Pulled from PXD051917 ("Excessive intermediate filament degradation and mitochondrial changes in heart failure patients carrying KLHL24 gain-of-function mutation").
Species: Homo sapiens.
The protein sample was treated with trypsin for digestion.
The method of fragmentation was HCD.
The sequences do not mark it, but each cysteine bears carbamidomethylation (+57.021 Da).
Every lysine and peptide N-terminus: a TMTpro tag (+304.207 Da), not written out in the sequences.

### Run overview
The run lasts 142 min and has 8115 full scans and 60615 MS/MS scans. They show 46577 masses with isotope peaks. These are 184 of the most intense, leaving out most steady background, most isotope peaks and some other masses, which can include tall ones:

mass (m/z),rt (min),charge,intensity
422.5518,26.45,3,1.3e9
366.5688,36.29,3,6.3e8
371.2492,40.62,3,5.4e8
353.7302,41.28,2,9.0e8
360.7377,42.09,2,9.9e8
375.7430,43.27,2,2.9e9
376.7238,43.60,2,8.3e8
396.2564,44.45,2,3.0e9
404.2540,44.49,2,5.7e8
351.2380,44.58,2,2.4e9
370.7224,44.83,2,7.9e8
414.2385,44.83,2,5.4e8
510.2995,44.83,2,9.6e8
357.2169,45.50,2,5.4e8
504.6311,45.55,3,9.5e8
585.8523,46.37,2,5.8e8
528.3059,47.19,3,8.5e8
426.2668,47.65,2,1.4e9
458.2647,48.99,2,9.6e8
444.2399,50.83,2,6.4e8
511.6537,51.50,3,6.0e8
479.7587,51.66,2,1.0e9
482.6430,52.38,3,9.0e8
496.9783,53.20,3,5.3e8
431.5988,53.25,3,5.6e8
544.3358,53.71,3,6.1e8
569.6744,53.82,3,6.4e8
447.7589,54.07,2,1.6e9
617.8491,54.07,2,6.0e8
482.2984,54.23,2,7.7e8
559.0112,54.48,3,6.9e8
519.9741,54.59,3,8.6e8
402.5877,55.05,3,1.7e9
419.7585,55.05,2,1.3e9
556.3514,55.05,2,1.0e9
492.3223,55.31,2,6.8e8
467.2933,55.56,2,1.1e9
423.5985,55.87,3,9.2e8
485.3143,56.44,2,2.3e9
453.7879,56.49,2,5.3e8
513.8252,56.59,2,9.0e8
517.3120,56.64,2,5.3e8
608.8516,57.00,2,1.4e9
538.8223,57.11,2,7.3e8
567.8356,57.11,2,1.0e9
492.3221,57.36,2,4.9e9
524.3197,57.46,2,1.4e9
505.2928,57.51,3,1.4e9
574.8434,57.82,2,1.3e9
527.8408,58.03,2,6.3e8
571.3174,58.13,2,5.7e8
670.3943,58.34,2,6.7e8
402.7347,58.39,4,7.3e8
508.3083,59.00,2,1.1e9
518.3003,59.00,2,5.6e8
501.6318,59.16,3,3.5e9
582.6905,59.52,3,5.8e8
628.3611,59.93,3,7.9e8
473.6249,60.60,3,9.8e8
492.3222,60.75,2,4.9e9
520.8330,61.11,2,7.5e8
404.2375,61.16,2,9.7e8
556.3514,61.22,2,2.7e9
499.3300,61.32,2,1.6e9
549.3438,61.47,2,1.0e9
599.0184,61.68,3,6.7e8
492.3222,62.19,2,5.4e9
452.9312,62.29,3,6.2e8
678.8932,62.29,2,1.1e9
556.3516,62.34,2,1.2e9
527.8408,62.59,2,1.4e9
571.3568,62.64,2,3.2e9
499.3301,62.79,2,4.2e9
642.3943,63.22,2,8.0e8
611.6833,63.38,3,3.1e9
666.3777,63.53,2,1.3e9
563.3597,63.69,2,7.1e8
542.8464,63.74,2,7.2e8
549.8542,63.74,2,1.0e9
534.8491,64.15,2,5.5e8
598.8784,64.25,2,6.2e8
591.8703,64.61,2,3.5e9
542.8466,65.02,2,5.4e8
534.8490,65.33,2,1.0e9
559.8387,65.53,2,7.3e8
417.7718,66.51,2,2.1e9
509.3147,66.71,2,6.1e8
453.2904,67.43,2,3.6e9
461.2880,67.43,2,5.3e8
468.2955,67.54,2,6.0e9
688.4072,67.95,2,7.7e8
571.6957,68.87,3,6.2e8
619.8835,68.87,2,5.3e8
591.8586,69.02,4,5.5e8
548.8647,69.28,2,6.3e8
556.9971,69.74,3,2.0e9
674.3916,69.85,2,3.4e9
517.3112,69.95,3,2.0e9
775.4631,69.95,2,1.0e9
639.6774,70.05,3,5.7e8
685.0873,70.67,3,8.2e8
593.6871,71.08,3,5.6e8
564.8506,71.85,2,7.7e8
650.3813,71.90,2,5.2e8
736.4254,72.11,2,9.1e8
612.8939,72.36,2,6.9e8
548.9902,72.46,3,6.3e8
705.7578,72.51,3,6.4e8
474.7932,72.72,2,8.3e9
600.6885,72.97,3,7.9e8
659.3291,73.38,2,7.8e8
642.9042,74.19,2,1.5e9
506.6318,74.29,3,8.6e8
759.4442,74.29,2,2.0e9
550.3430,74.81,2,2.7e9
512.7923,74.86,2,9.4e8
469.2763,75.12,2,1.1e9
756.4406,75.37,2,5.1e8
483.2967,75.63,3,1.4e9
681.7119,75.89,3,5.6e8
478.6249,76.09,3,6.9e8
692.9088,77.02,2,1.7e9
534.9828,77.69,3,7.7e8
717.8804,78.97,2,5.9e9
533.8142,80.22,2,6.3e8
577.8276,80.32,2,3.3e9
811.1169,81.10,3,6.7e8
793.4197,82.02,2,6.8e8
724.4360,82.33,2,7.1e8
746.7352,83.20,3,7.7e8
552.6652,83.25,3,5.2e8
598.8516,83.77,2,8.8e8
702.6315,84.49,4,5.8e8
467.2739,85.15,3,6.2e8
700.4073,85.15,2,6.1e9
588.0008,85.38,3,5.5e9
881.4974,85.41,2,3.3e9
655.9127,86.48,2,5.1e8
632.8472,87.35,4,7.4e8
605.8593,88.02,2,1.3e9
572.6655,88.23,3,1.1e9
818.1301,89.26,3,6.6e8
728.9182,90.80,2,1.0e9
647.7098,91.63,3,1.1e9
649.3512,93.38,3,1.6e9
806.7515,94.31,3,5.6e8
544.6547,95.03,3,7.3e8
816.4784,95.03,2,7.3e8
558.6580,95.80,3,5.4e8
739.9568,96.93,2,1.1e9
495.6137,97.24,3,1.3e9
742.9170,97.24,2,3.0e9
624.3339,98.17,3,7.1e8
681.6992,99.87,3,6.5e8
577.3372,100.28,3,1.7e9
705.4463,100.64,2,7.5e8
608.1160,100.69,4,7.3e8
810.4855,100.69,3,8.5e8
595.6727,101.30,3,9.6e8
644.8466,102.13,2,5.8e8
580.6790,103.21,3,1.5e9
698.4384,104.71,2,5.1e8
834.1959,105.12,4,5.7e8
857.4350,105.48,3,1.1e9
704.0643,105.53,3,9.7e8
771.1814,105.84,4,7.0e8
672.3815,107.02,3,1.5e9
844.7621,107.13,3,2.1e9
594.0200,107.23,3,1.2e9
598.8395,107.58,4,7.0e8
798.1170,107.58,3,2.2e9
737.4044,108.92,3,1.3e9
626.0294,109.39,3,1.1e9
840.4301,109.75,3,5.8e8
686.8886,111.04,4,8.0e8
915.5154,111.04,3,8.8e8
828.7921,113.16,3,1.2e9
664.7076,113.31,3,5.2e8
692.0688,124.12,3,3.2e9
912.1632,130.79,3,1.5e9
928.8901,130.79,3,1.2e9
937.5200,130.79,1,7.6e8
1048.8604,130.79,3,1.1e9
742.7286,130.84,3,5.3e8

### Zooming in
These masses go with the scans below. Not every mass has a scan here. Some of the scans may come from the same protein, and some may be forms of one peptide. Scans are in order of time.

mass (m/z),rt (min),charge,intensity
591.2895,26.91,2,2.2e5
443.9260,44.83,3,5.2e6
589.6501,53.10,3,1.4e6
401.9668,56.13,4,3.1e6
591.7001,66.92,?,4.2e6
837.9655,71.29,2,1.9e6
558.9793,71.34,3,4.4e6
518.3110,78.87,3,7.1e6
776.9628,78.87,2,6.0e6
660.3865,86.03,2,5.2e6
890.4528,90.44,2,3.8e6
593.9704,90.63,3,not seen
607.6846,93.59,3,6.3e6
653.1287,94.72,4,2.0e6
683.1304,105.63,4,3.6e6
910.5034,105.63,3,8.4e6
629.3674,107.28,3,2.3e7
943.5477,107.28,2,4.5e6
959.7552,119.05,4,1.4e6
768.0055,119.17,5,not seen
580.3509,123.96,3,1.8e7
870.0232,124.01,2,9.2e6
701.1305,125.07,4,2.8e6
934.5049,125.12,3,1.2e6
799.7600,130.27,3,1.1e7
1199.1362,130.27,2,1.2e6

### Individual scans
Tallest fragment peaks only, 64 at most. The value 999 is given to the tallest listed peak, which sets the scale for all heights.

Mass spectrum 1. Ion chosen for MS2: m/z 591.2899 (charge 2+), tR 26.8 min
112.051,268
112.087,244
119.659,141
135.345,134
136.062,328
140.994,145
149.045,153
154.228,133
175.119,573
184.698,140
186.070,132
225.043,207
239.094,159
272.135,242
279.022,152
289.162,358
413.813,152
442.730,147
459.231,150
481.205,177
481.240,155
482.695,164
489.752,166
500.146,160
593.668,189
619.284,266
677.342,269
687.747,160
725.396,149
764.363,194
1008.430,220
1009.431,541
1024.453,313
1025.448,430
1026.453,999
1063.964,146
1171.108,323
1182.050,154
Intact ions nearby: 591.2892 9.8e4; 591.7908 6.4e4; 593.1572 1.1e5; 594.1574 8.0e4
Peak labels: 175.119 -> y1+ +R | 289.162 -> y2+ +N | 619.284 -> y5+ +NSE | 677.342 -> b3+ +EEN | 272.135 -> y2-NH3+ | 112.087 -> R-NH3 immonium
Leading candidate: EENSENR 85%
Source protein: Dedicator of cytokinesis protein 5 (DOCK5, Q9H7D0)

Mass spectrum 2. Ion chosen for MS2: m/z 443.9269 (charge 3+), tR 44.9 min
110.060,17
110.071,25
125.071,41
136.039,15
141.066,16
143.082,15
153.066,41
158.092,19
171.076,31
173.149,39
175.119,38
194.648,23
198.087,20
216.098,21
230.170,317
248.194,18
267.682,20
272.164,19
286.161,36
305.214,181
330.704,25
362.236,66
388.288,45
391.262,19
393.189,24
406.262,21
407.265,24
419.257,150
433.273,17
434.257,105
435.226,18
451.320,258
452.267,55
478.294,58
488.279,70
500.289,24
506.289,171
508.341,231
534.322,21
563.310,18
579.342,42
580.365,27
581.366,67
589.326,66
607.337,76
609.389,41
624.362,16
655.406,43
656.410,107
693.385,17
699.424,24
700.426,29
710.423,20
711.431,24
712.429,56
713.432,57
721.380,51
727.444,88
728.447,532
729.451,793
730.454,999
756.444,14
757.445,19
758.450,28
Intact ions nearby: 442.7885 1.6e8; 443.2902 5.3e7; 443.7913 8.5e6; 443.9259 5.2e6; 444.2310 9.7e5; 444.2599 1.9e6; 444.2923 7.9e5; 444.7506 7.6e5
Peak labels: 451.320 -> y1+ +K | 508.341 -> y2+ +G | 609.389 -> y3+ +T | 362.236 -> b1+ +G | 419.257 -> b2+ +G | 506.289 -> b3+ +S | 607.337 -> b4+ +T | 721.380 -> b5+ +N | 488.279 -> b3-H2O+ | 589.326 -> b4-H2O+ | 391.262 -> a2+ | 478.294 -> a3+ | 579.342 -> a4+ | 693.385 -> a5+ | 305.214 -> whole tag
Leading candidate: GGSTNTGK 99%
Source protein: Collagen alpha-1(XII) chain (COL12A1, Q99715)

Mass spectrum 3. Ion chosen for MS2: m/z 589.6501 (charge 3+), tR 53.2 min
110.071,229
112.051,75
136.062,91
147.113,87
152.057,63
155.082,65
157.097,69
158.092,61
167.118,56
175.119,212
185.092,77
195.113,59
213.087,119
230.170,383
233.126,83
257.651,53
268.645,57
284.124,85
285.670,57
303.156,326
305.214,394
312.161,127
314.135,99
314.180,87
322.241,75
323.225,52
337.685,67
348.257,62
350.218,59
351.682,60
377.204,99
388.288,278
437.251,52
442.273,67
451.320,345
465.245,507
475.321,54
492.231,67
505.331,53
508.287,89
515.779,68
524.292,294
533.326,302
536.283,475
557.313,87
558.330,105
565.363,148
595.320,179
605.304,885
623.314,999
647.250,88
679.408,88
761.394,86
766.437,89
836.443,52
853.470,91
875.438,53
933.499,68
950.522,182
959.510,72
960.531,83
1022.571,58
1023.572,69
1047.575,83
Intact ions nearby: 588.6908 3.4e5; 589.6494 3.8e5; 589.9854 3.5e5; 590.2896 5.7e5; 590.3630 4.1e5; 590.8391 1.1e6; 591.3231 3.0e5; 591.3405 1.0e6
Peak labels: 451.320 -> y1+ +K | 565.363 -> y2+ +N | 679.408 -> y3+ +N | 766.437 -> y4+ +S | 853.470 -> y5+ +S | 950.522 -> y6+ +P | 1047.575 -> y7+ +P | 524.292 -> y7++ | 465.245 -> b1+ +C | 536.283 -> b2+ +A | 623.314 -> b3+ +S | 836.443 -> y5-NH3+ | 933.499 -> y6-NH3+ | 515.779 -> y7-NH3++ | 605.304 -> b3-H2O+ | 437.251 -> a1+ | 508.287 -> a2+ | 595.320 -> a3+ | 157.097 -> SP-CO internal | 167.118 -> PP-CO internal | 185.092 -> SP internal | 195.113 -> PP internal | 305.214 -> whole tag
Leading candidate: CASPPPSSNNK 99%
Source protein: Sterol-4-alpha-carboxylate 3-dehydrogenase, decarboxylating (NSDHL, Q15738)

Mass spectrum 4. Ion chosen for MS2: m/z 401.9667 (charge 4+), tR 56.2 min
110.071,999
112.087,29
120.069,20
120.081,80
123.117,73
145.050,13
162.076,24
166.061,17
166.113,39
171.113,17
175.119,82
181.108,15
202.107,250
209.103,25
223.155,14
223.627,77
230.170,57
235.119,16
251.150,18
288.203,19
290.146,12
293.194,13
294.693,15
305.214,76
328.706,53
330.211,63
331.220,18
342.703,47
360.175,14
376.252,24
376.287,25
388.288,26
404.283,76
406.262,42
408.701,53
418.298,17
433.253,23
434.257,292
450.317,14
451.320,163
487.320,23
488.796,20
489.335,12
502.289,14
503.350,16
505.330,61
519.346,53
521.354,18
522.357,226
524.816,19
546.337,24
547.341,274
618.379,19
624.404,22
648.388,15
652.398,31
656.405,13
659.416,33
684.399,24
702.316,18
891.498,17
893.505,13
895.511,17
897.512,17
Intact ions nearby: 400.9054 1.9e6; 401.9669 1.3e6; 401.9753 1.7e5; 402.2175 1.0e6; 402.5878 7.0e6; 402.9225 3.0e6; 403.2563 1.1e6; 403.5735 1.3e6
Peak labels: 175.119 -> y1+ +R | 331.220 -> y2+ +R | 166.113 -> y2++ | 223.627 -> y3++ +D | 360.175 -> y6++ +TGD | 408.701 -> y7++ +P | 404.283 -> b1+ +V | 505.330 -> b2+ +T | 652.398 -> b3+ +F | 702.316 -> y6-NH3+ | 487.320 -> b2-H2O+ | 376.287 -> a1+ | 624.404 -> a3+ | 235.119 -> HP internal | 110.071 -> H immonium | 112.087 -> R-NH3 immonium | 120.081 -> F immonium | 305.214 -> whole tag
Leading candidate: VTFHPTGDDRR 99%
Source protein: Collagen alpha-1(XII) chain (COL12A1, Q99715)

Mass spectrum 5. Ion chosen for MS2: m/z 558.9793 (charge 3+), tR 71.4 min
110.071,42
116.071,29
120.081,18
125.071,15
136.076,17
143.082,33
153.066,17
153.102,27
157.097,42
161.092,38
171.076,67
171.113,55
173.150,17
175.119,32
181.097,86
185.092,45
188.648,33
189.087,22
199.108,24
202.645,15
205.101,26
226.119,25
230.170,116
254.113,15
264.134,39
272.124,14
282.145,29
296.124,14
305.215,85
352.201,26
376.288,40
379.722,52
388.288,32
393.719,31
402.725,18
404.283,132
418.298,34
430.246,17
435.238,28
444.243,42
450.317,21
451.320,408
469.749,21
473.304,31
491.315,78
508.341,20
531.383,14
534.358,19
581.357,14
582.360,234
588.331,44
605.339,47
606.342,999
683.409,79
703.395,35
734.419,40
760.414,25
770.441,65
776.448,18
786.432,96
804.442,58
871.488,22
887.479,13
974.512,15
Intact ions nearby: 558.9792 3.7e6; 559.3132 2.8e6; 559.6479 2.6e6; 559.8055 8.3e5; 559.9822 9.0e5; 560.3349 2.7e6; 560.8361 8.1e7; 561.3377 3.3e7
Peak labels: 451.320 -> y1+ +K | 582.360 -> y2+ +M | 683.409 -> y3+ +T | 770.441 -> y4+ +S | 871.488 -> y5+ +T | 404.283 -> b1+ +V | 491.315 -> b2+ +S | 606.342 -> b3+ +D | 703.395 -> b4+ +P | 804.442 -> b5+ +T | 473.304 -> b2-H2O+ | 588.331 -> b3-H2O+ | 786.432 -> b5-H2O+ | 887.479 -> b6-H2O+ | 974.512 -> b7-H2O+ | 376.288 -> a1+ | 776.448 -> a5+ | 161.092 -> TS-CO internal | 171.076 -> TS-H2O internal | 171.113 -> PT-CO internal | 181.097 -> PT-H2O internal | 189.087 -> TS internal | 199.108 -> PT internal | 305.215 -> whole tag
Leading candidate: VSDPTTSTMK 99%
Source protein: Collagen alpha-1(XII) chain (COL12A1, Q99715)

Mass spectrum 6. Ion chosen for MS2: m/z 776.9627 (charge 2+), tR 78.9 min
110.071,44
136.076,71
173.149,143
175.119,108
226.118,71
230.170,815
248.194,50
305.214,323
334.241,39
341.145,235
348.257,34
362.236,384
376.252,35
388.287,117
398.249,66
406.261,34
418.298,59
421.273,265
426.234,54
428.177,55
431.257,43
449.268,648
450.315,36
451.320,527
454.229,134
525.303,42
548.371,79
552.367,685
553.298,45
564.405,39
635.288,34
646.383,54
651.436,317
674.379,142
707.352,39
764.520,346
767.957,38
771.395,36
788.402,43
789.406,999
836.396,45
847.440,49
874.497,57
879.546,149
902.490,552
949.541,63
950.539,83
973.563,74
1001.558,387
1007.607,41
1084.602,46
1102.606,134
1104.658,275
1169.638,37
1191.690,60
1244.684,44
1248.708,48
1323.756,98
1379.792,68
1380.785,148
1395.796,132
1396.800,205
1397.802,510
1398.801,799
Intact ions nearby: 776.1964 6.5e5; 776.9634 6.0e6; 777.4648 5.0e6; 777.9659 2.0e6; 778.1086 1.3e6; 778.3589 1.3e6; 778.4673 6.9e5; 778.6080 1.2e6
Peak labels: 451.320 -> y1+ +K | 552.367 -> y2+ +T | 651.436 -> y3+ +V | 764.520 -> y4+ +L | 879.546 -> y5+ +D | 1007.607 -> y6+ +Q | 1104.658 -> y7+ +P | 1191.690 -> y8+ +S | 362.236 -> b1+ +G | 449.268 -> b2+ +S | 674.379 -> b4+ +PQ | 789.406 -> b5+ +D | 902.490 -> b6+ +L | 1001.558 -> b7+ +V | 1102.606 -> b8+ +T | 431.257 -> b2-H2O+ | 771.395 -> b5-H2O+ | 1084.602 -> b8-H2O+ | 334.241 -> a1+ | 421.273 -> a2+ | 646.383 -> a4+ | 874.497 -> a6+ | 973.563 -> a7+ | 767.957 -> precursor-H2O++ | 226.118 -> PQ internal | 341.145 -> PQD internal | 428.177 -> SPQD internal | 454.229 -> PQDL internal | 553.298 -> PQDLV internal | 305.214 -> whole tag
Leading candidate: GSPQDLVTK 99%
Source protein: Collagen alpha-1(XII) chain (COL12A1, Q99715)

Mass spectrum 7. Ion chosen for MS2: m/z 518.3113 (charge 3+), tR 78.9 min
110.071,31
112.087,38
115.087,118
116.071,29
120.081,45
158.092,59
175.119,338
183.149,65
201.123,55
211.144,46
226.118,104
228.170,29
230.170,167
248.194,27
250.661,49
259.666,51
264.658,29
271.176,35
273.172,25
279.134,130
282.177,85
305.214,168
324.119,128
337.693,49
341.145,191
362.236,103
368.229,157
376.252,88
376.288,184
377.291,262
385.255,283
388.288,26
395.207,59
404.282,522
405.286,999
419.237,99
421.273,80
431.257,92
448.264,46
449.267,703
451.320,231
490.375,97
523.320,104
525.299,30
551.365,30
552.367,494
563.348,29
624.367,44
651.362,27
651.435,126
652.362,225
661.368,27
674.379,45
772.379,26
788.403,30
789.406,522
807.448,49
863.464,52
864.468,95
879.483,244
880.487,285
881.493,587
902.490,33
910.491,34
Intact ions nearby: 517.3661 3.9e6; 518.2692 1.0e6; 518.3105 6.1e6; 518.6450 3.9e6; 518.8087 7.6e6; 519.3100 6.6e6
Same neutral mass as scan 6, at another charge and at about the same time. Shared peaks include scan 6's b1+, b2+, b4+, b5+, b6+, y1+, y2+ and y3+.
Peak labels: 451.320 -> y1+ +K | 552.367 -> y2+ +T | 651.435 -> y3+ +V | 362.236 -> b1+ +G | 449.267 -> b2+ +S | 674.379 -> b4+ +PQ | 789.406 -> b5+ +D | 902.490 -> b6+ +L | 431.257 -> b2-H2O+ | 772.379 -> b5-NH3+ | 421.273 -> a2+ | 341.145 -> PQD internal | 305.214 -> whole tag
Leading candidate: GSPQDLVTK 99%
Source protein: Collagen alpha-1(XII) chain (COL12A1, Q99715)

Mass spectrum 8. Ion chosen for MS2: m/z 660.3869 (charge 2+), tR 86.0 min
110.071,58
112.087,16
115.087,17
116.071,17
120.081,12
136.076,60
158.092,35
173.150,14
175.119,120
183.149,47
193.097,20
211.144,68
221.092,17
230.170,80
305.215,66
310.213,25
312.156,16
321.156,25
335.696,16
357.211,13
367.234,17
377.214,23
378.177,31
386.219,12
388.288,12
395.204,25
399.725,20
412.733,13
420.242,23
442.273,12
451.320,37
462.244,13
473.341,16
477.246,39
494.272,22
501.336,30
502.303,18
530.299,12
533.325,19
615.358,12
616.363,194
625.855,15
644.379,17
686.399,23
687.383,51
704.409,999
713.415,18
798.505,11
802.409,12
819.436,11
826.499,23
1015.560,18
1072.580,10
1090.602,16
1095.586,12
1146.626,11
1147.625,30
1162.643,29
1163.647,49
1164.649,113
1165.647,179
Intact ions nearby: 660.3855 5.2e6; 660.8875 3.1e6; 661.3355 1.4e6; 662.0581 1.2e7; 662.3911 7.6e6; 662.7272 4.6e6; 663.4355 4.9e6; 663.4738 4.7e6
Peak labels: 175.119 -> y1+ +R | 395.204 -> y3+ +GY | 494.272 -> y4+ +V | 704.409 -> y6+ +PI | 819.436 -> y7+ +D | 501.336 -> b2+ +PV | 616.363 -> b3+ +D | 713.415 -> b4+ +P | 826.499 -> b5+ +I | 158.092 -> y1-NH3+ | 321.156 -> y2-NH3+ | 378.177 -> y3-NH3+ | 477.246 -> y4-NH3+ | 687.383 -> y6-NH3+ | 802.409 -> y7-NH3+ | 473.341 -> a2+ | 798.505 -> a5+ | 183.149 -> PI-CO internal | 193.097 -> GY-CO internal | 211.144 -> PI internal | 221.092 -> GY internal | 310.213 -> PIV internal | 312.156 -> VDP internal | 367.234 -> PIVG internal | 530.299 -> PIVGY internal | 112.087 -> R-NH3 immonium | 136.076 -> Y immonium | 305.215 -> whole tag
Leading candidate: PVDPIVGYR 99%
Source protein: Collagen alpha-1(XII) chain (COL12A1, Q99715)

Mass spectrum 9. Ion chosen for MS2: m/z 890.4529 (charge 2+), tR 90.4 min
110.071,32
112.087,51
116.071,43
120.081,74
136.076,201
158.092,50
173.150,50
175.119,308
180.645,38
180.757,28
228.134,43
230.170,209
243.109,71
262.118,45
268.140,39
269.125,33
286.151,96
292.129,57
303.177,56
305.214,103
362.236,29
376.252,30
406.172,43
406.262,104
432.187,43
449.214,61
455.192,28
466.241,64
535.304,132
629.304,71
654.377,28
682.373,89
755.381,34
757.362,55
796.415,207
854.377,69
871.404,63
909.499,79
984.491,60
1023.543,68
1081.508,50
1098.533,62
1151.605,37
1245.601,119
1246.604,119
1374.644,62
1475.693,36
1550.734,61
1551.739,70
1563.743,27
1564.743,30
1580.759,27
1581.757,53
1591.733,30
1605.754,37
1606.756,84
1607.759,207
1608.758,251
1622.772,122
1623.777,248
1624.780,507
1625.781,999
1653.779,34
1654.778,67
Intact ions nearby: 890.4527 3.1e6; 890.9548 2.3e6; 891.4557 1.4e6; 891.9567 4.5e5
Peak labels: 175.119 -> y1+ +R | 303.177 -> y2+ +Q | 466.241 -> y3+ +Y | 629.304 -> y4+ +Y | 757.362 -> y5+ +Q | 871.404 -> y6+ +N | 984.491 -> y7+ +L | 1098.533 -> y8+ +N | 1245.601 -> y9+ +F | 1374.644 -> y10+ +E | 406.262 -> b1+ +T | 535.304 -> b2+ +E | 682.373 -> b3+ +F | 796.415 -> b4+ +N | 909.499 -> b5+ +L | 1023.543 -> b6+ +N | 1151.605 -> b7+ +Q | 158.092 -> y1-NH3+ | 286.151 -> y2-NH3+ | 449.214 -> y3-NH3+ | 854.377 -> y6-NH3+ | 1081.508 -> y8-NH3+ | 654.377 -> a3+ | 406.172 -> NQY internal | 455.192 -> QYY internal | 112.087 -> R-NH3 immonium | 120.081 -> F immonium | 136.076 -> Y immonium | 305.214 -> whole tag | 1246.604 -> y9+ M+1
Leading candidate: TEFNLNQYYQR 99%
Source protein: Collagen alpha-1(XII) chain (COL12A1, Q99715)

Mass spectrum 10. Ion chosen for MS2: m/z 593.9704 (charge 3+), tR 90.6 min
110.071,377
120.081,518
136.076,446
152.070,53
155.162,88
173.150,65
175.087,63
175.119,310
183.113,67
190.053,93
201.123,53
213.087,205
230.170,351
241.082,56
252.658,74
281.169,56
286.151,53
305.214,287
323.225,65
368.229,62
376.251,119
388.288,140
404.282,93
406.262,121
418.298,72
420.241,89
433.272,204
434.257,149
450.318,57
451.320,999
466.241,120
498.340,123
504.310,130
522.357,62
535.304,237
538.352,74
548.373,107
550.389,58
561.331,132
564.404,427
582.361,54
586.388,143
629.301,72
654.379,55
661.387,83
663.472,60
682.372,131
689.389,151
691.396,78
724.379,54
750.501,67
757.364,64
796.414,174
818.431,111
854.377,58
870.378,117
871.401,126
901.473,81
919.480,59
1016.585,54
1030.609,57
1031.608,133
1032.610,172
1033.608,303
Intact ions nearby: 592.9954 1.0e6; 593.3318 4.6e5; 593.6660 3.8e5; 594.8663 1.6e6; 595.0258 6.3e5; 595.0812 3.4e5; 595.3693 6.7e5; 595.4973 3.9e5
Same neutral mass as scan 9, in a different charge state and at about the same time. The peaks in common include that scan's b2+, b3+, b4+, y1+, y3+, y4+, y5+ and y6+.
Peak labels: 175.119 -> y1+ +R | 466.241 -> y3+ +YQ | 629.301 -> y4+ +Y | 757.364 -> y5+ +Q | 871.401 -> y6+ +N | 406.262 -> b1+ +T | 535.304 -> b2+ +E | 682.372 -> b3+ +F | 796.414 -> b4+ +N | 286.151 -> y2-NH3+ | 854.377 -> y6-NH3+ | 654.379 -> a3+ | 120.081 -> F immonium | 136.076 -> Y immonium | 305.214 -> whole tag
Leading candidate: TEFNLNQYYQR 99%
Source protein: Collagen alpha-1(XII) chain (COL12A1, Q99715)
Another precursor seems to contribute: QAGQETLSVLK, charge 3, m/z 594.69; its peaks: 451.320 -> y1+ | 504.310 -> b2+ | 561.331 -> b3+ | 564.404 -> y2+ | 663.472 -> y3+ | 689.389 -> b4+ | 750.501 -> y4+ | 818.431 -> b5+ | 919.480 -> b6+

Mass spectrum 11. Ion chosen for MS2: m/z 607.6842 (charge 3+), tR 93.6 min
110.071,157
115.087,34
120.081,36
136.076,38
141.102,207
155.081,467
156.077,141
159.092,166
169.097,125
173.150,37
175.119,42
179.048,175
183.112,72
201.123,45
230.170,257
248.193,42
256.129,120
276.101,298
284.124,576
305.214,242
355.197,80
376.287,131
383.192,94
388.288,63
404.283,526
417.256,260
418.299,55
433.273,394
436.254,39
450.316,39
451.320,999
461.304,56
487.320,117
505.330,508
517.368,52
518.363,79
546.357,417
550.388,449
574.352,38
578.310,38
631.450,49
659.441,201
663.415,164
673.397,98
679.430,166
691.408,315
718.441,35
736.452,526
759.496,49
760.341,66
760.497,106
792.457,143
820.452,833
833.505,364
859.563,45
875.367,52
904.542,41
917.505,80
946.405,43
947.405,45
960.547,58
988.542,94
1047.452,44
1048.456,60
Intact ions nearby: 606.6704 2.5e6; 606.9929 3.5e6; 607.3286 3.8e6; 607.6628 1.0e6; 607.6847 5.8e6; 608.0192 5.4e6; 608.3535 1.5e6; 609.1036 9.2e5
Peak labels: 451.320 -> y1+ +K | 550.388 -> y2+ +V | 679.430 -> y3+ +E | 736.452 -> y4+ +G | 833.505 -> y5+ +P | 417.256 -> y5++ | 904.542 -> y6+ +A | 404.283 -> b1+ +V | 505.330 -> b2+ +T | 691.408 -> b3+ +W | 820.452 -> b4+ +E | 917.505 -> b5+ +P | 988.542 -> b6+ +A | 718.441 -> y4-H2O+ | 487.320 -> b2-H2O+ | 673.397 -> b3-H2O+ | 376.287 -> a1+ | 663.415 -> a3+ | 792.457 -> a4+ | 960.547 -> a6+ | 141.102 -> PA-CO internal | 155.081 -> PG internal | 169.097 -> PA internal | 284.124 -> PGE internal | 383.192 -> PGEV internal | 159.092 -> W immonium | 305.214 -> whole tag
Leading candidate: VTWEPAPGEVK 99%
Source protein: Collagen alpha-1(XII) chain (COL12A1, Q99715)

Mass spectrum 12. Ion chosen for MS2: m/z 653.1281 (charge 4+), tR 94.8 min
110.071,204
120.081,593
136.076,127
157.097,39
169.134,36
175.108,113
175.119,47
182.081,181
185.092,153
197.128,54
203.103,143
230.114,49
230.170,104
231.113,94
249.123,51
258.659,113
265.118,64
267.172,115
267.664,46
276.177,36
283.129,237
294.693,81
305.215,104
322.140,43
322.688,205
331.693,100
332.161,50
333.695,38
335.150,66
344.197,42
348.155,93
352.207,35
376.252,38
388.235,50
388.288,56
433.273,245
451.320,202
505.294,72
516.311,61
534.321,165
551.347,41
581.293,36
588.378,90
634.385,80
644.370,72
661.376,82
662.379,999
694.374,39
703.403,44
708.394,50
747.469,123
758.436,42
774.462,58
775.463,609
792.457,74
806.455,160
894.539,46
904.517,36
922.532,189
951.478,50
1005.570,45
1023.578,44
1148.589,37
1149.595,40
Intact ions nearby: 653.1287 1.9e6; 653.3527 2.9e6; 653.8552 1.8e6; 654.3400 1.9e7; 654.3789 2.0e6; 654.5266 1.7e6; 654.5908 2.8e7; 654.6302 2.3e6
Peak labels: 451.320 -> y1+ +K | 588.378 -> y2+ +H | 294.693 -> y2++ | 703.403 -> y3+ +D | 352.207 -> y3++ | 376.252 -> b1+ +A | 505.294 -> b2+ +E | 708.394 -> b11++ | 806.455 -> b13++ +PV | 904.517 -> b15++ +PV | 774.462 -> y11-NH3++ | 758.436 -> b5-H2O+ | 110.071 -> H immonium | 305.215 -> whole tag
Leading candidate: AEITGPDGTRLPVPVVDHK 90%
Source protein: Tripartite motif-containing protein 3 (TRIM3, O75382)

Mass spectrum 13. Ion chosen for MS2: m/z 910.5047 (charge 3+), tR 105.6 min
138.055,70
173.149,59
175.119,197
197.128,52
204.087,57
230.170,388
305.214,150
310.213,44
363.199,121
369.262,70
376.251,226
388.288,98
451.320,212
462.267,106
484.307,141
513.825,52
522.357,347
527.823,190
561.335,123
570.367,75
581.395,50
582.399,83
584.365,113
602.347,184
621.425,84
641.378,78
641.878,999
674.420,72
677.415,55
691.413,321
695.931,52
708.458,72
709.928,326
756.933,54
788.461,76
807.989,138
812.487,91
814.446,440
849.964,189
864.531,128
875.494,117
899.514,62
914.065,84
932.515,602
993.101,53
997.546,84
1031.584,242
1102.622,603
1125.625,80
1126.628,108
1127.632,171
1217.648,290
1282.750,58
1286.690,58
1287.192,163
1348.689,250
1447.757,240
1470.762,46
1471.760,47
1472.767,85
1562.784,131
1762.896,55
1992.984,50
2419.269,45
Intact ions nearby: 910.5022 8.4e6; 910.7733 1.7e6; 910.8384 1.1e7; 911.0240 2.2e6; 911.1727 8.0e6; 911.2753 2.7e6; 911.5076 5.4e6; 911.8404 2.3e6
Peak labels: 175.119 -> y1+ +R | 363.199 -> y3+ +ST | 462.267 -> y4+ +V | 561.335 -> y5+ +V | 674.420 -> y6+ +I | 788.461 -> y7+ +N | 875.494 -> y8+ +S | 932.515 -> y9+ +G | 1031.584 -> y10+ +V | 1102.622 -> y11+ +A | 1217.648 -> y12+ +D | 1348.689 -> y13+ +M | 1447.757 -> y14+ +V | 1562.784 -> y15+ +D | 1762.896 -> y17+ +SI | 1992.984 -> y19+ +TE | 369.262 -> b1++ +K | 484.307 -> b3++ +TE | 527.823 -> b4++ +S | 584.365 -> b5++ +I | 1282.750 -> b6+ +D | 641.878 -> b6++ | 691.413 -> b7++ +V | 756.933 -> b8++ +M | 814.446 -> b9++ +D | 849.964 -> b10++ +A | 1125.625 -> b16-H2O++ | 305.214 -> whole tag
Leading candidate: KTESIDVMDAVGSNIVVSTR 99%
Source protein: NADH-ubiquinone oxidoreductase 75 kDa subunit, mitochondrial (NDUFS1, P28331)
Another precursor seems to contribute: APEPISSKPVIVTGLQDTTVSSDSVAK, charge 4, m/z 910.52; its peaks: 451.320 -> y1+ | 522.357 -> y2+ | 602.347 -> b3+ | 621.425 -> y3+ | 708.458 -> y4+ | 812.487 -> b5+ | 899.514 -> b6+ | 997.546 -> y7+

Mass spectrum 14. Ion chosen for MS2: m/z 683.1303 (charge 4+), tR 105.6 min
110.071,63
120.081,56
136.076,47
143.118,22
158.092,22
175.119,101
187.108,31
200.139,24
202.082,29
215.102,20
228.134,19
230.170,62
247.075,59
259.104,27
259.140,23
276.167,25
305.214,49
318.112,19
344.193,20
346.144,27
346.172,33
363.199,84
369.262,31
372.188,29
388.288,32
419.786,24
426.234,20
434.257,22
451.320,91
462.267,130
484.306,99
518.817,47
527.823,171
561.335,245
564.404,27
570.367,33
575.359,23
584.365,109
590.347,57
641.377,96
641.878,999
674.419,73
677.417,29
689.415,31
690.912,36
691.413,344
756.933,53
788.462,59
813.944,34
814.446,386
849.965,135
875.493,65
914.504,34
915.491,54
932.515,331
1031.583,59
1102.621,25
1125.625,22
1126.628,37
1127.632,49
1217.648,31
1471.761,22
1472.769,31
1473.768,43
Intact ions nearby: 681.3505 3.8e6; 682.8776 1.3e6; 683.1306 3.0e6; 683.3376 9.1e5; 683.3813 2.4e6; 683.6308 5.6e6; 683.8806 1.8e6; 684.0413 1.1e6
Same neutral mass as scan 13, in a different charge state and at about the same time. Recurring here: scan 13's y5+, y6+, y7+, y8+, y9+, y10+, y11+ and y12+.
Peak labels: 175.119 -> y1+ +R | 276.167 -> y2+ +T | 363.199 -> y3+ +S | 462.267 -> y4+ +V | 561.335 -> y5+ +V | 674.419 -> y6+ +I | 788.462 -> y7+ +N | 875.493 -> y8+ +S | 932.515 -> y9+ +G | 1031.583 -> y10+ +V | 1102.621 -> y11+ +A | 1217.648 -> y12+ +D | 369.262 -> b1++ +K | 419.786 -> b2++ +T | 484.306 -> b3++ +E | 527.823 -> b4++ +S | 584.365 -> b5++ +I | 641.878 -> b6++ +D | 691.413 -> b7++ +V | 756.933 -> b8++ +M | 814.446 -> b9++ +D | 849.965 -> b10++ +A | 158.092 -> y1-NH3+ | 259.140 -> y2-NH3+ | 346.172 -> y3-NH3+ | 914.504 -> y9-H2O+ | 915.491 -> y9-NH3+ | 518.817 -> b4-H2O++ | 575.359 -> b5-H2O++ | 1125.625 -> b16-H2O++ | 187.108 -> VS internal | 200.139 -> NI-CO internal | 202.082 -> SN internal | 215.102 -> DV internal | 228.134 -> NI internal | 247.075 -> MD internal | 259.104 -> GSN internal | 318.112 -> MDA internal | 346.144 -> DVM internal | 372.188 -> GSNI internal | 305.214 -> whole tag
Leading candidate: KTESIDVMDAVGSNIVVSTR 99%
Source protein: NADH-ubiquinone oxidoreductase 75 kDa subunit, mitochondrial (NDUFS1, P28331)

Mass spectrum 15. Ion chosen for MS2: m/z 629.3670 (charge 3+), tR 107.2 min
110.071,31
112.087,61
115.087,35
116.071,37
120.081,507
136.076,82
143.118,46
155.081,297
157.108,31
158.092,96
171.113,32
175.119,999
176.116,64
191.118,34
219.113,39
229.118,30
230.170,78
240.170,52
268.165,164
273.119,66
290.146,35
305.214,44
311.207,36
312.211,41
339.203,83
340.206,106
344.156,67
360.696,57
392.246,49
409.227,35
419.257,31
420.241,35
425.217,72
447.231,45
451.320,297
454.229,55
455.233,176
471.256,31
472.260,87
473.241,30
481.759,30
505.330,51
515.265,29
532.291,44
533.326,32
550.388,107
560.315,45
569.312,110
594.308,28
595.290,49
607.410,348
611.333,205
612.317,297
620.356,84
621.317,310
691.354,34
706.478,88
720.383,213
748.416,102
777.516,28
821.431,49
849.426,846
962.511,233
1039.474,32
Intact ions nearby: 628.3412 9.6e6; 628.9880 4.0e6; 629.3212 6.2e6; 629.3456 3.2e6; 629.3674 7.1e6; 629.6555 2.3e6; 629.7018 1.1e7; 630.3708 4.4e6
Peak labels: 451.320 -> y1+ +K | 550.388 -> y2+ +V | 607.410 -> y3+ +G | 706.478 -> y4+ +V | 777.516 -> y5+ +A | 419.257 -> b1+ +N | 621.317 -> b3+ +SD | 720.383 -> b4+ +V | 849.426 -> b5+ +E | 962.511 -> b6+ +I | 821.431 -> a5+ | 120.081 -> F immonium | 305.214 -> whole tag
Leading candidate: NSDVEIFAVGVK 99%
Source protein: Collagen alpha-1(XII) chain (COL12A1, Q99715)
Another precursor seems to contribute: SLDQVTDMMIANSR, charge 3, m/z 628.99; its peaks: 175.119 -> y1+ | 447.231 -> y4+ | 505.330 -> b2+ | 560.315 -> y5+ | 620.356 -> b3+ | 691.354 -> y6+ | 748.416 -> b4+

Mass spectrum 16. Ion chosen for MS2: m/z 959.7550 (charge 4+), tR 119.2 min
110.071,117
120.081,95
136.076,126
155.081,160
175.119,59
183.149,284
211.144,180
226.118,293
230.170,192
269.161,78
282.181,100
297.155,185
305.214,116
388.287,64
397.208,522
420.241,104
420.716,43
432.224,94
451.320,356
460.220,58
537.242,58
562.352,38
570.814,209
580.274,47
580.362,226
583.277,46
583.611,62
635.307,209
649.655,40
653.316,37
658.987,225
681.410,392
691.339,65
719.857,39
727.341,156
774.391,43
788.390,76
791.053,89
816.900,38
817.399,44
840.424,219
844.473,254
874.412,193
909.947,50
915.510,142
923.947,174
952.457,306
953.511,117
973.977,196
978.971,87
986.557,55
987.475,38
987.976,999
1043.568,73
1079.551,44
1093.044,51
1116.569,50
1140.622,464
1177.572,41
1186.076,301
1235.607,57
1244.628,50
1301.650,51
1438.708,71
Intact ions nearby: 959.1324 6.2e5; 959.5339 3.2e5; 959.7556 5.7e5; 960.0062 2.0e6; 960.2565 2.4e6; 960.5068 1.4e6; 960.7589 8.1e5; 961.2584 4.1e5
Peak labels: 451.320 -> y1+ +K | 580.362 -> y2+ +E | 681.410 -> y3+ +T | 844.473 -> y4+ +Y | 915.510 -> y5+ +A | 1043.568 -> y7+ +GA | 1140.622 -> y8+ +P | 570.814 -> y8++ | 420.241 -> b1+ +D | 580.274 -> b2+ +C | 727.341 -> b3+ +F | 840.424 -> b4+ +I | 953.511 -> b5+ +I | 1116.569 -> b6+ +Y | 1244.628 -> b7+ +Q | 1301.650 -> b8+ +G | 1438.708 -> b9+ +H | 719.857 -> b9++ | 788.390 -> b10++ +H | 816.900 -> b11++ +G | 874.412 -> b12++ +D | 583.277 -> b12+++ | 923.947 -> b13++ +V | 952.457 -> b14++ +G | 635.307 -> b14+++ | 987.976 -> b15++ +A | 658.987 -> b15+++ | 691.339 -> b16+++ +P | 1093.044 -> b17++ +I | 1186.076 -> b19++ +AD | 791.053 -> b19+++ | 1235.607 -> b20++ +V | 562.352 -> y2-H2O+ | 978.971 -> b15-H2O++ | 1177.572 -> b19-NH3++ | 155.081 -> PG internal | 183.149 -> PI-CO internal | 211.144 -> PI internal | 226.118 -> GAP internal | 282.181 -> API internal | 297.155 -> PGAA internal | 397.208 -> PIAD internal | 460.220 -> PGAAY internal | 110.071 -> H immonium | 120.081 -> F immonium | 136.076 -> Y immonium | 305.214 -> whole tag | 583.611 -> b12+++ M+1 | 817.399 -> b11++ M+1
Leading candidate: DCFIIYQGHHGDVGAPIADVILPGAAYTEK 99%
Source protein: NADH-ubiquinone oxidoreductase 75 kDa subunit, mitochondrial (NDUFS1, P28331)

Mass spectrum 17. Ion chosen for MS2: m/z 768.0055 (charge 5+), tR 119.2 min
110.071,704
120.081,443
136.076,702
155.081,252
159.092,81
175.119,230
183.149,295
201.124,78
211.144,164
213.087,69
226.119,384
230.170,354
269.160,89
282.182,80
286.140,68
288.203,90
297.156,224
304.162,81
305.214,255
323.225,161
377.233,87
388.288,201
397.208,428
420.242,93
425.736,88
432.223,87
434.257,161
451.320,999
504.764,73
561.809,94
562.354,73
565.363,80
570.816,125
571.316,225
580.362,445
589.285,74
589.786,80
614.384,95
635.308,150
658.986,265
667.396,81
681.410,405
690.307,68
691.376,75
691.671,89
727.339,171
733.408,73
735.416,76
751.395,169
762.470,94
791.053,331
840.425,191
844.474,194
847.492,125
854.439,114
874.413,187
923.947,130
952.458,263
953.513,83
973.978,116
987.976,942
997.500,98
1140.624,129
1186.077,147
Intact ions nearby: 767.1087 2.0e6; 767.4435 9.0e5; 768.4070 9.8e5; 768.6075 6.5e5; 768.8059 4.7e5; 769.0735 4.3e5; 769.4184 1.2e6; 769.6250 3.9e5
The same neutral mass as scan 16, in a different charge state and at about the same time. The peaks in common include scan 16's b19++, b19+++, y1+, y2+, y3+, y4+, y8+ and y8++.
Peak labels: 451.320 -> y1+ +K | 580.362 -> y2+ +E | 681.410 -> y3+ +T | 844.474 -> y4+ +Y | 1140.624 -> y8+ | 570.816 -> y8++ | 420.242 -> b1+ +D | 727.339 -> b3+ +CF | 840.425 -> b4+ +I | 953.513 -> b5+ +I | 874.413 -> b12++ | 923.947 -> b13++ +V | 952.458 -> b14++ +G | 635.308 -> b14+++ | 987.976 -> b15++ +A | 658.986 -> b15+++ | 1186.077 -> b19++ | 791.053 -> b19+++ | 562.354 -> y2-H2O+ | 561.809 -> y8-H2O++ | 155.081 -> PG internal | 183.149 -> PI-CO internal | 211.144 -> PI internal | 226.119 -> GAP internal | 282.182 -> API internal | 286.140 -> ADV internal | 297.156 -> PGAA internal | 397.208 -> PIAD internal | 110.071 -> H immonium | 120.081 -> F immonium | 136.076 -> Y immonium | 305.214 -> whole tag
Leading candidate: DCFIIYQGHHGDVGAPIADVILPGAAYTEK 90%
Source protein: NADH-ubiquinone oxidoreductase 75 kDa subunit, mitochondrial (NDUFS1, P28331)

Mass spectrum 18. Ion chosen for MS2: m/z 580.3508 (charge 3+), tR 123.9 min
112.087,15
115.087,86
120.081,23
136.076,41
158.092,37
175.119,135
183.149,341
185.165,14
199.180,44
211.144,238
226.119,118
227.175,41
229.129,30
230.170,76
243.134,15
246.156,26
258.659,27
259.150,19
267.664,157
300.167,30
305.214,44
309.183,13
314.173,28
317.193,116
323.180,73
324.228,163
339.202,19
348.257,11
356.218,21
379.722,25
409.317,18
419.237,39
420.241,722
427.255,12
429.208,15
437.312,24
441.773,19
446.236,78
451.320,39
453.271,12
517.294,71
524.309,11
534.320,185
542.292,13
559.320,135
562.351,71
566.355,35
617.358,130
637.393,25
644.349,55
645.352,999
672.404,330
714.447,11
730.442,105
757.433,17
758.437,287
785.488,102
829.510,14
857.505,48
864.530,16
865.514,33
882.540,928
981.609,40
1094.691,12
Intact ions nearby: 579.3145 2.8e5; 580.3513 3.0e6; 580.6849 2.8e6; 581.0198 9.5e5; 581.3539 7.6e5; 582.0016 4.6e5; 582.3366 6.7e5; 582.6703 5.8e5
Peak labels: 175.119 -> y1+ +R | 246.156 -> y2+ +A | 317.193 -> y3+ +A | 446.236 -> y4+ +E | 559.320 -> y5+ +I | 672.404 -> y6+ +L | 785.488 -> y7+ +I | 882.540 -> y8+ +P | 441.773 -> y8++ | 981.609 -> y9+ +V | 1094.691 -> y10+ +L | 420.241 -> b1+ +D | 517.294 -> b2+ +P | 645.352 -> b3+ +Q | 758.437 -> b4+ +L | 857.505 -> b5+ +V | 158.092 -> y1-NH3+ | 229.129 -> y2-NH3+ | 300.167 -> y3-NH3+ | 429.208 -> y4-NH3+ | 542.292 -> y5-NH3+ | 864.530 -> y8-H2O+ | 865.514 -> y8-NH3+ | 617.358 -> a3+ | 730.442 -> a4+ | 829.510 -> a5+ | 183.149 -> PI-CO internal | 199.180 -> IL-CO internal | 211.144 -> PI internal | 226.119 -> PQ internal | 227.175 -> IL internal | 243.134 -> IE internal | 314.173 -> IEA internal | 324.228 -> PIL internal | 339.202 -> PQL internal | 356.218 -> LIE internal | 427.255 -> LIEA internal | 437.312 -> PILI internal | 566.355 -> PILIE internal | 637.393 -> PILIEA internal | 112.087 -> R-NH3 immonium | 305.214 -> whole tag
Leading candidate: DPQLVPILIEAAR 99%
Source protein: Sterol-4-alpha-carboxylate 3-dehydrogenase, decarboxylating (NSDHL, Q15738)

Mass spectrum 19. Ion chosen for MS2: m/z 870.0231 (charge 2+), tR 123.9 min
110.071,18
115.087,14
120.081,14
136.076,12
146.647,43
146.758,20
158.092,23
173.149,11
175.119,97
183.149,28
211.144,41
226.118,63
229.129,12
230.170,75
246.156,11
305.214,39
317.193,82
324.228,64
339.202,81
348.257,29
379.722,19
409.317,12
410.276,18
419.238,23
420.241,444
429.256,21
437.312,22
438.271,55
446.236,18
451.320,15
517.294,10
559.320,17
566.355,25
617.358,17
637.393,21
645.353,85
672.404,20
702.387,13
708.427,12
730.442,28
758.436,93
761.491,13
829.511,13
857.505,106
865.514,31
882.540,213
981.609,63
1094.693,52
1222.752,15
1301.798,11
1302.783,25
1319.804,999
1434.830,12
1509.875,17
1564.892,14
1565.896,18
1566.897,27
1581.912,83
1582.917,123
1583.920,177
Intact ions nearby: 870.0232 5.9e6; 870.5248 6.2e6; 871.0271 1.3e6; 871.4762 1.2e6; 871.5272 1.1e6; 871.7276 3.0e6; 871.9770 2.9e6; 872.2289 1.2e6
Same neutral mass as scan 18, at another charge and at about the same time. Recurring here: that scan's y2+, y3+, y4+, y5+, y6+, y8+, y9+ and y10+.
Peak labels: 175.119 -> y1+ +R | 246.156 -> y2+ +A | 317.193 -> y3+ +A | 446.236 -> y4+ +E | 559.320 -> y5+ +I | 672.404 -> y6+ +L | 882.540 -> y8+ +PI | 981.609 -> y9+ +V | 1094.693 -> y10+ +L | 1222.752 -> y11+ +Q | 1319.804 -> y12+ +P | 420.241 -> b1+ +D | 517.294 -> b2+ +P | 645.353 -> b3+ +Q | 758.436 -> b4+ +L | 857.505 -> b5+ +V | 158.092 -> y1-NH3+ | 229.129 -> y2-NH3+ | 865.514 -> y8-NH3+ | 1301.798 -> y12-H2O+ | 1302.783 -> y12-NH3+ | 617.358 -> a3+ | 730.442 -> a4+ | 829.511 -> a5+ | 183.149 -> PI-CO internal | 211.144 -> PI internal | 226.118 -> PQ internal | 324.228 -> PIL internal | 339.202 -> PQL internal | 437.312 -> PILI internal | 438.271 -> PQLV internal | 566.355 -> PILIE internal | 637.393 -> PILIEA internal | 305.214 -> whole tag
Leading candidate: DPQLVPILIEAAR 99%
Source protein: Sterol-4-alpha-carboxylate 3-dehydrogenase, decarboxylating (NSDHL, Q15738)

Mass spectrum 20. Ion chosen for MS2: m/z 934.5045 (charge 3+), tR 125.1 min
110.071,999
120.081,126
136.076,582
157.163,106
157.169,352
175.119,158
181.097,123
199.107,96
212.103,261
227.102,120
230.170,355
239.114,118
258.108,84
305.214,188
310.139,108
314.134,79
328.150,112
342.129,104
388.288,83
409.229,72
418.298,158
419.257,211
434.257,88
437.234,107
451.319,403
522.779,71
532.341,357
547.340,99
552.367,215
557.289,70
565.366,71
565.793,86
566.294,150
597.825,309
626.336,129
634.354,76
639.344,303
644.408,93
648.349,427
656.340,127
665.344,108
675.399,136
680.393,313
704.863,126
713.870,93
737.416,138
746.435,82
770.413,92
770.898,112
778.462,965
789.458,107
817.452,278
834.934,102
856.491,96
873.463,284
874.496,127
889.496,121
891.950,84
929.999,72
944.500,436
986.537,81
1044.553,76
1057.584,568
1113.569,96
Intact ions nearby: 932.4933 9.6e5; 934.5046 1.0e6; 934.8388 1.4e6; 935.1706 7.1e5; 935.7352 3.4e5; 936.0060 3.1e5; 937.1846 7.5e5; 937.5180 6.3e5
Peak labels: 451.319 -> y1+ +K | 552.367 -> y2+ +T | 778.462 -> y4+ +PE | 419.257 -> b1+ +N | 532.341 -> b2+ +L | 873.463 -> b5+ +PED | 944.500 -> b6+ +A | 1057.584 -> b7+ +I | 597.825 -> b8++ +H | 648.349 -> b9++ +T | 713.870 -> b10++ +M | 770.413 -> b11++ +I | 834.934 -> b12++ +E | 891.950 -> b13++ +N | 889.496 -> y5-NH3+ | 639.344 -> b9-H2O++ | 704.863 -> b10-H2O++ | 199.107 -> PE-CO internal | 227.102 -> PE internal | 239.114 -> HT internal | 310.139 -> PET-H2O internal | 328.150 -> PET internal | 342.129 -> PED internal | 110.071 -> H immonium | 305.214 -> whole tag
Leading candidate: NLPEDAIHTMIENLQPETK 99%
Source protein: Collagen alpha-1(XII) chain (COL12A1, Q99715)

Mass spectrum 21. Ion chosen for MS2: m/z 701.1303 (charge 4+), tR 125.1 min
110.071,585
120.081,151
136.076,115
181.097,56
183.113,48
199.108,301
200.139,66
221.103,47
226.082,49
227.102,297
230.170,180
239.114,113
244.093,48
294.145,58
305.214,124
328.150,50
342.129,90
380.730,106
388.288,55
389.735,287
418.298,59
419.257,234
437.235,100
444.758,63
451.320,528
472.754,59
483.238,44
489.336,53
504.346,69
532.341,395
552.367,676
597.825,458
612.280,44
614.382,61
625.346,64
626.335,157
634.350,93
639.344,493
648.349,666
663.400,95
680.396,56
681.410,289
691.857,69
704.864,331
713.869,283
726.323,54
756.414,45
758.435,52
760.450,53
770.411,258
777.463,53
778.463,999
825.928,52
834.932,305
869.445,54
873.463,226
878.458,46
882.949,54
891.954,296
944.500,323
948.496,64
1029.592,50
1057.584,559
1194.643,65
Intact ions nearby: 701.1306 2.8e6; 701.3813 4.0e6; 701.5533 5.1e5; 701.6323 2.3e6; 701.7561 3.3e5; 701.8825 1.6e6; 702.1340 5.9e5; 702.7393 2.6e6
The same neutral mass as scan 20, at another charge and at about the same time. The peaks in common include scan 20's b9++, b10++, b11++, b12++, b13++, y1+, y2+ and y4+.
Peak labels: 451.320 -> y1+ +K | 552.367 -> y2+ +T | 681.410 -> y3+ +E | 778.463 -> y4+ +P | 389.735 -> y4++ | 419.257 -> b1+ +N | 532.341 -> b2+ +L | 758.435 -> b4+ +PE | 873.463 -> b5+ +D | 944.500 -> b6+ +A | 1057.584 -> b7+ +I | 1194.643 -> b8+ +H | 597.825 -> b8++ | 648.349 -> b9++ +T | 713.869 -> b10++ +M | 770.411 -> b11++ +I | 834.932 -> b12++ +E | 891.954 -> b13++ +N | 948.496 -> b14++ +L | 663.400 -> y3-H2O+ | 760.450 -> y4-H2O+ | 380.730 -> y4-H2O++ | 444.758 -> y5-H2O++ | 639.344 -> b9-H2O++ | 704.864 -> b10-H2O++ | 825.928 -> b12-H2O++ | 882.949 -> b13-H2O++ | 504.346 -> a2+ | 1029.592 -> a7+ | 199.108 -> PE-CO internal | 221.103 -> HT-H2O internal | 226.082 -> EN-H2O internal | 227.102 -> PE internal | 239.114 -> HT internal | 244.093 -> EN internal | 328.150 -> PET internal | 342.129 -> PED internal | 483.238 -> IHTM internal | 110.071 -> H immonium | 305.214 -> whole tag
Leading candidate: NLPEDAIHTMIENLQPETK 99%
Source protein: Collagen alpha-1(XII) chain (COL12A1, Q99715)

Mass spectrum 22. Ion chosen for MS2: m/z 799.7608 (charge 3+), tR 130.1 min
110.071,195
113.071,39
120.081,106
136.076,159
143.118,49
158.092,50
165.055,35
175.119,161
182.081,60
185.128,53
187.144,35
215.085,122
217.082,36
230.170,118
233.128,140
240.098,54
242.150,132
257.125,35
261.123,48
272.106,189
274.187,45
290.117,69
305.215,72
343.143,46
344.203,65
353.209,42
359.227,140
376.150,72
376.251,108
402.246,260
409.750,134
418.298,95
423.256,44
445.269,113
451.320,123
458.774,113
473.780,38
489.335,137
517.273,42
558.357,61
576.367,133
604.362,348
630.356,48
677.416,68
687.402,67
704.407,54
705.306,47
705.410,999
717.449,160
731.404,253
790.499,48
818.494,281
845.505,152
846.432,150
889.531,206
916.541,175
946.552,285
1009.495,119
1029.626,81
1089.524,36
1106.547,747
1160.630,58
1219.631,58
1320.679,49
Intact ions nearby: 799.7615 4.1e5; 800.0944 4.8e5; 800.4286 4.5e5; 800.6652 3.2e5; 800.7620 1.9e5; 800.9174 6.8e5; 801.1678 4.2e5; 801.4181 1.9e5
Peak labels: 175.119 -> y1+ +R | 274.187 -> y2+ +V | 402.246 -> y3+ +Q | 517.273 -> y4+ +D | 630.356 -> y5+ +L | 731.404 -> y6+ +T | 846.432 -> y7+ +D | 1009.495 -> y8+ +Y | 1106.547 -> y9+ +P | 1219.631 -> y10+ +L | 1320.679 -> y11+ +T | 376.251 -> b1+ +A | 489.335 -> b2+ +L | 576.367 -> b3+ +S | 705.410 -> b4+ +E | 818.494 -> b5+ +I | 889.531 -> b6+ +A | 946.552 -> b7+ +G | 158.092 -> y1-NH3+ | 1089.524 -> y9-NH3+ | 558.357 -> b3-H2O+ | 687.402 -> b4-H2O+ | 1160.630 -> b9-H2O+ | 677.416 -> a4+ | 790.499 -> a5+ | 185.128 -> IA internal | 217.082 -> SE internal | 233.128 -> PY-CO internal | 242.150 -> IAG internal | 261.123 -> PY internal | 272.106 -> GMT-H2O internal | 290.117 -> GMT internal | 376.150 -> PYD internal | 705.306 -> PYDTLD internal | 136.076 -> Y immonium | 305.215 -> whole tag
Leading candidate: ALSEIAGMTLPYDTLDQVR 99%
Source protein: NADH-ubiquinone oxidoreductase 75 kDa subunit, mitochondrial (NDUFS1, P28331)

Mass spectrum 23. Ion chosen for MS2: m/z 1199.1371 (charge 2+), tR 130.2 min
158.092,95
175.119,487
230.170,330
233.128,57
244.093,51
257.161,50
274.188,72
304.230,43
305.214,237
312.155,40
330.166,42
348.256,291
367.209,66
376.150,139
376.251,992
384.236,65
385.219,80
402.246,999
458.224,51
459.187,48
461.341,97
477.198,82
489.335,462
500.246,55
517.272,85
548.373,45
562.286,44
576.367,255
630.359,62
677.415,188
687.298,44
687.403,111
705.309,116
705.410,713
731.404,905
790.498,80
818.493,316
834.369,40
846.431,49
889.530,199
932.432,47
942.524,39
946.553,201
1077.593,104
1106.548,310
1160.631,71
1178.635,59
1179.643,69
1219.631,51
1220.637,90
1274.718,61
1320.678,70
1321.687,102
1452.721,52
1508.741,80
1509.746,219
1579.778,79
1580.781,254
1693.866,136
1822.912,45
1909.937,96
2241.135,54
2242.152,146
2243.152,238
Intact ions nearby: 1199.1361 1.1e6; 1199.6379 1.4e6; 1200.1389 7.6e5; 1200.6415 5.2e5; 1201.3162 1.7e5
The same neutral mass as scan 22, in a different charge state and at about the same time. The peaks in common include scan 22's y3+, y4+, y5+, y6+, y7+, y9+, y10+ and y11+.
Peak labels: 175.119 -> y1+ +R | 274.188 -> y2+ +V | 402.246 -> y3+ +Q | 517.272 -> y4+ +D | 630.359 -> y5+ +L | 731.404 -> y6+ +T | 846.431 -> y7+ +D | 1106.548 -> y9+ +PY | 1219.631 -> y10+ +L | 1320.678 -> y11+ +T | 1508.741 -> y13+ +GM | 1579.778 -> y14+ +A | 376.251 -> b1+ +A | 489.335 -> b2+ +L | 576.367 -> b3+ +S | 705.410 -> b4+ +E | 818.493 -> b5+ +I | 889.530 -> b6+ +A | 946.553 -> b7+ +G | 1077.593 -> b8+ +M | 1178.635 -> b9+ +T | 158.092 -> y1-NH3+ | 257.161 -> y2-NH3+ | 384.236 -> y3-H2O+ | 385.219 -> y3-NH3+ | 500.246 -> y4-NH3+ | 687.403 -> b4-H2O+ | 1160.631 -> b9-H2O+ | 348.256 -> a1+ | 461.341 -> a2+ | 548.373 -> a3+ | 677.415 -> a4+ | 790.498 -> a5+ | 244.093 -> DQ internal | 312.155 -> LSE-H2O internal | 330.166 -> LSE internal | 376.150 -> PYD internal | 458.224 -> TLDQ internal | 477.198 -> PYDT internal | 705.309 -> PYDTLD internal | 305.214 -> whole tag | 1179.643 -> b9+ M+1 | 1321.687 -> y11+ M+1
Leading candidate: ALSEIAGMTLPYDTLDQVR 99%
Source protein: NADH-ubiquinone oxidoreductase 75 kDa subunit, mitochondrial (NDUFS1, P28331)

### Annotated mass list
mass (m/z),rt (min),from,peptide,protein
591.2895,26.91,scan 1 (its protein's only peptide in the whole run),EENSENR,DOCK5 (rests on one peptide)
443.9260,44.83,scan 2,GGSTNTGK,COL12A1
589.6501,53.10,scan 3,CASPPPSSNNK,NSDHL
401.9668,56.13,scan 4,VTFHPTGDDRR,COL12A1
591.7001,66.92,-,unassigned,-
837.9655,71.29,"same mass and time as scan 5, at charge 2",VSDPTTSTMK,COL12A1
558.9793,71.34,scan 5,VSDPTTSTMK,COL12A1
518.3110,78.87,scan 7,GSPQDLVTK,COL12A1
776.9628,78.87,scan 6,GSPQDLVTK,COL12A1
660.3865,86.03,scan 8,PVDPIVGYR,COL12A1
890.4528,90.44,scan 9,TEFNLNQYYQR,COL12A1
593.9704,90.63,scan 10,TEFNLNQYYQR,COL12A1
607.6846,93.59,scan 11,VTWEPAPGEVK,COL12A1
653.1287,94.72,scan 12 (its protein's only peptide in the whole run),AEITGPDGTRLPVPVVDHK,TRIM3 (rests on one peptide)
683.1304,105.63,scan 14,KTESIDVMDAVGSNIVVSTR,NDUFS1
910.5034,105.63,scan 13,KTESIDVMDAVGSNIVVSTR,NDUFS1
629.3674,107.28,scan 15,NSDVEIFAVGVK,COL12A1
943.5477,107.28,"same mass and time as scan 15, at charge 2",NSDVEIFAVGVK,COL12A1
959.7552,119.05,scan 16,DCFIIYQGHHGDVGAPIADVILPGAAYTEK,NDUFS1
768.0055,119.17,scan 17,DCFIIYQGHHGDVGAPIADVILPGAAYTEK,NDUFS1
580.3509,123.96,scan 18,DPQLVPILIEAAR,NSDHL
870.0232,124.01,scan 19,DPQLVPILIEAAR,NSDHL
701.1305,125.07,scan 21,NLPEDAIHTMIENLQPETK,COL12A1
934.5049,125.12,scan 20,NLPEDAIHTMIENLQPETK,COL12A1
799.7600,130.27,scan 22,ALSEIAGMTLPYDTLDQVR,NDUFS1
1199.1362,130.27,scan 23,ALSEIAGMTLPYDTLDQVR,NDUFS1

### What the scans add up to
- Scans 2, 4, 5, 6, 7, 8, 9, 10, 11, 15, 20 and 21: 9 peptides of Collagen alpha-1(XII) chain (COL12A1, Q99715). These scans cover residues 48-56, 190-200, 514-521, 566-577, 822-831, 906-914, 952-970, 1105-1115 and 1119-1129 of its 3063 residues.
- Scans 3, 18 and 19: 2 peptides of Sterol-4-alpha-carboxylate 3-dehydrogenase, decarboxylating (NSDHL, Q15738). These scans cover residues 104-114 and 208-220 of its 373 residues.
- Scans 13, 14, 16, 17, 22 and 23: 3 peptides of NADH-ubiquinone oxidoreductase 75 kDa subunit, mitochondrial (NDUFS1, P28331). These scans cover residues 247-266, 563-592 and 625-643 of its 727 residues.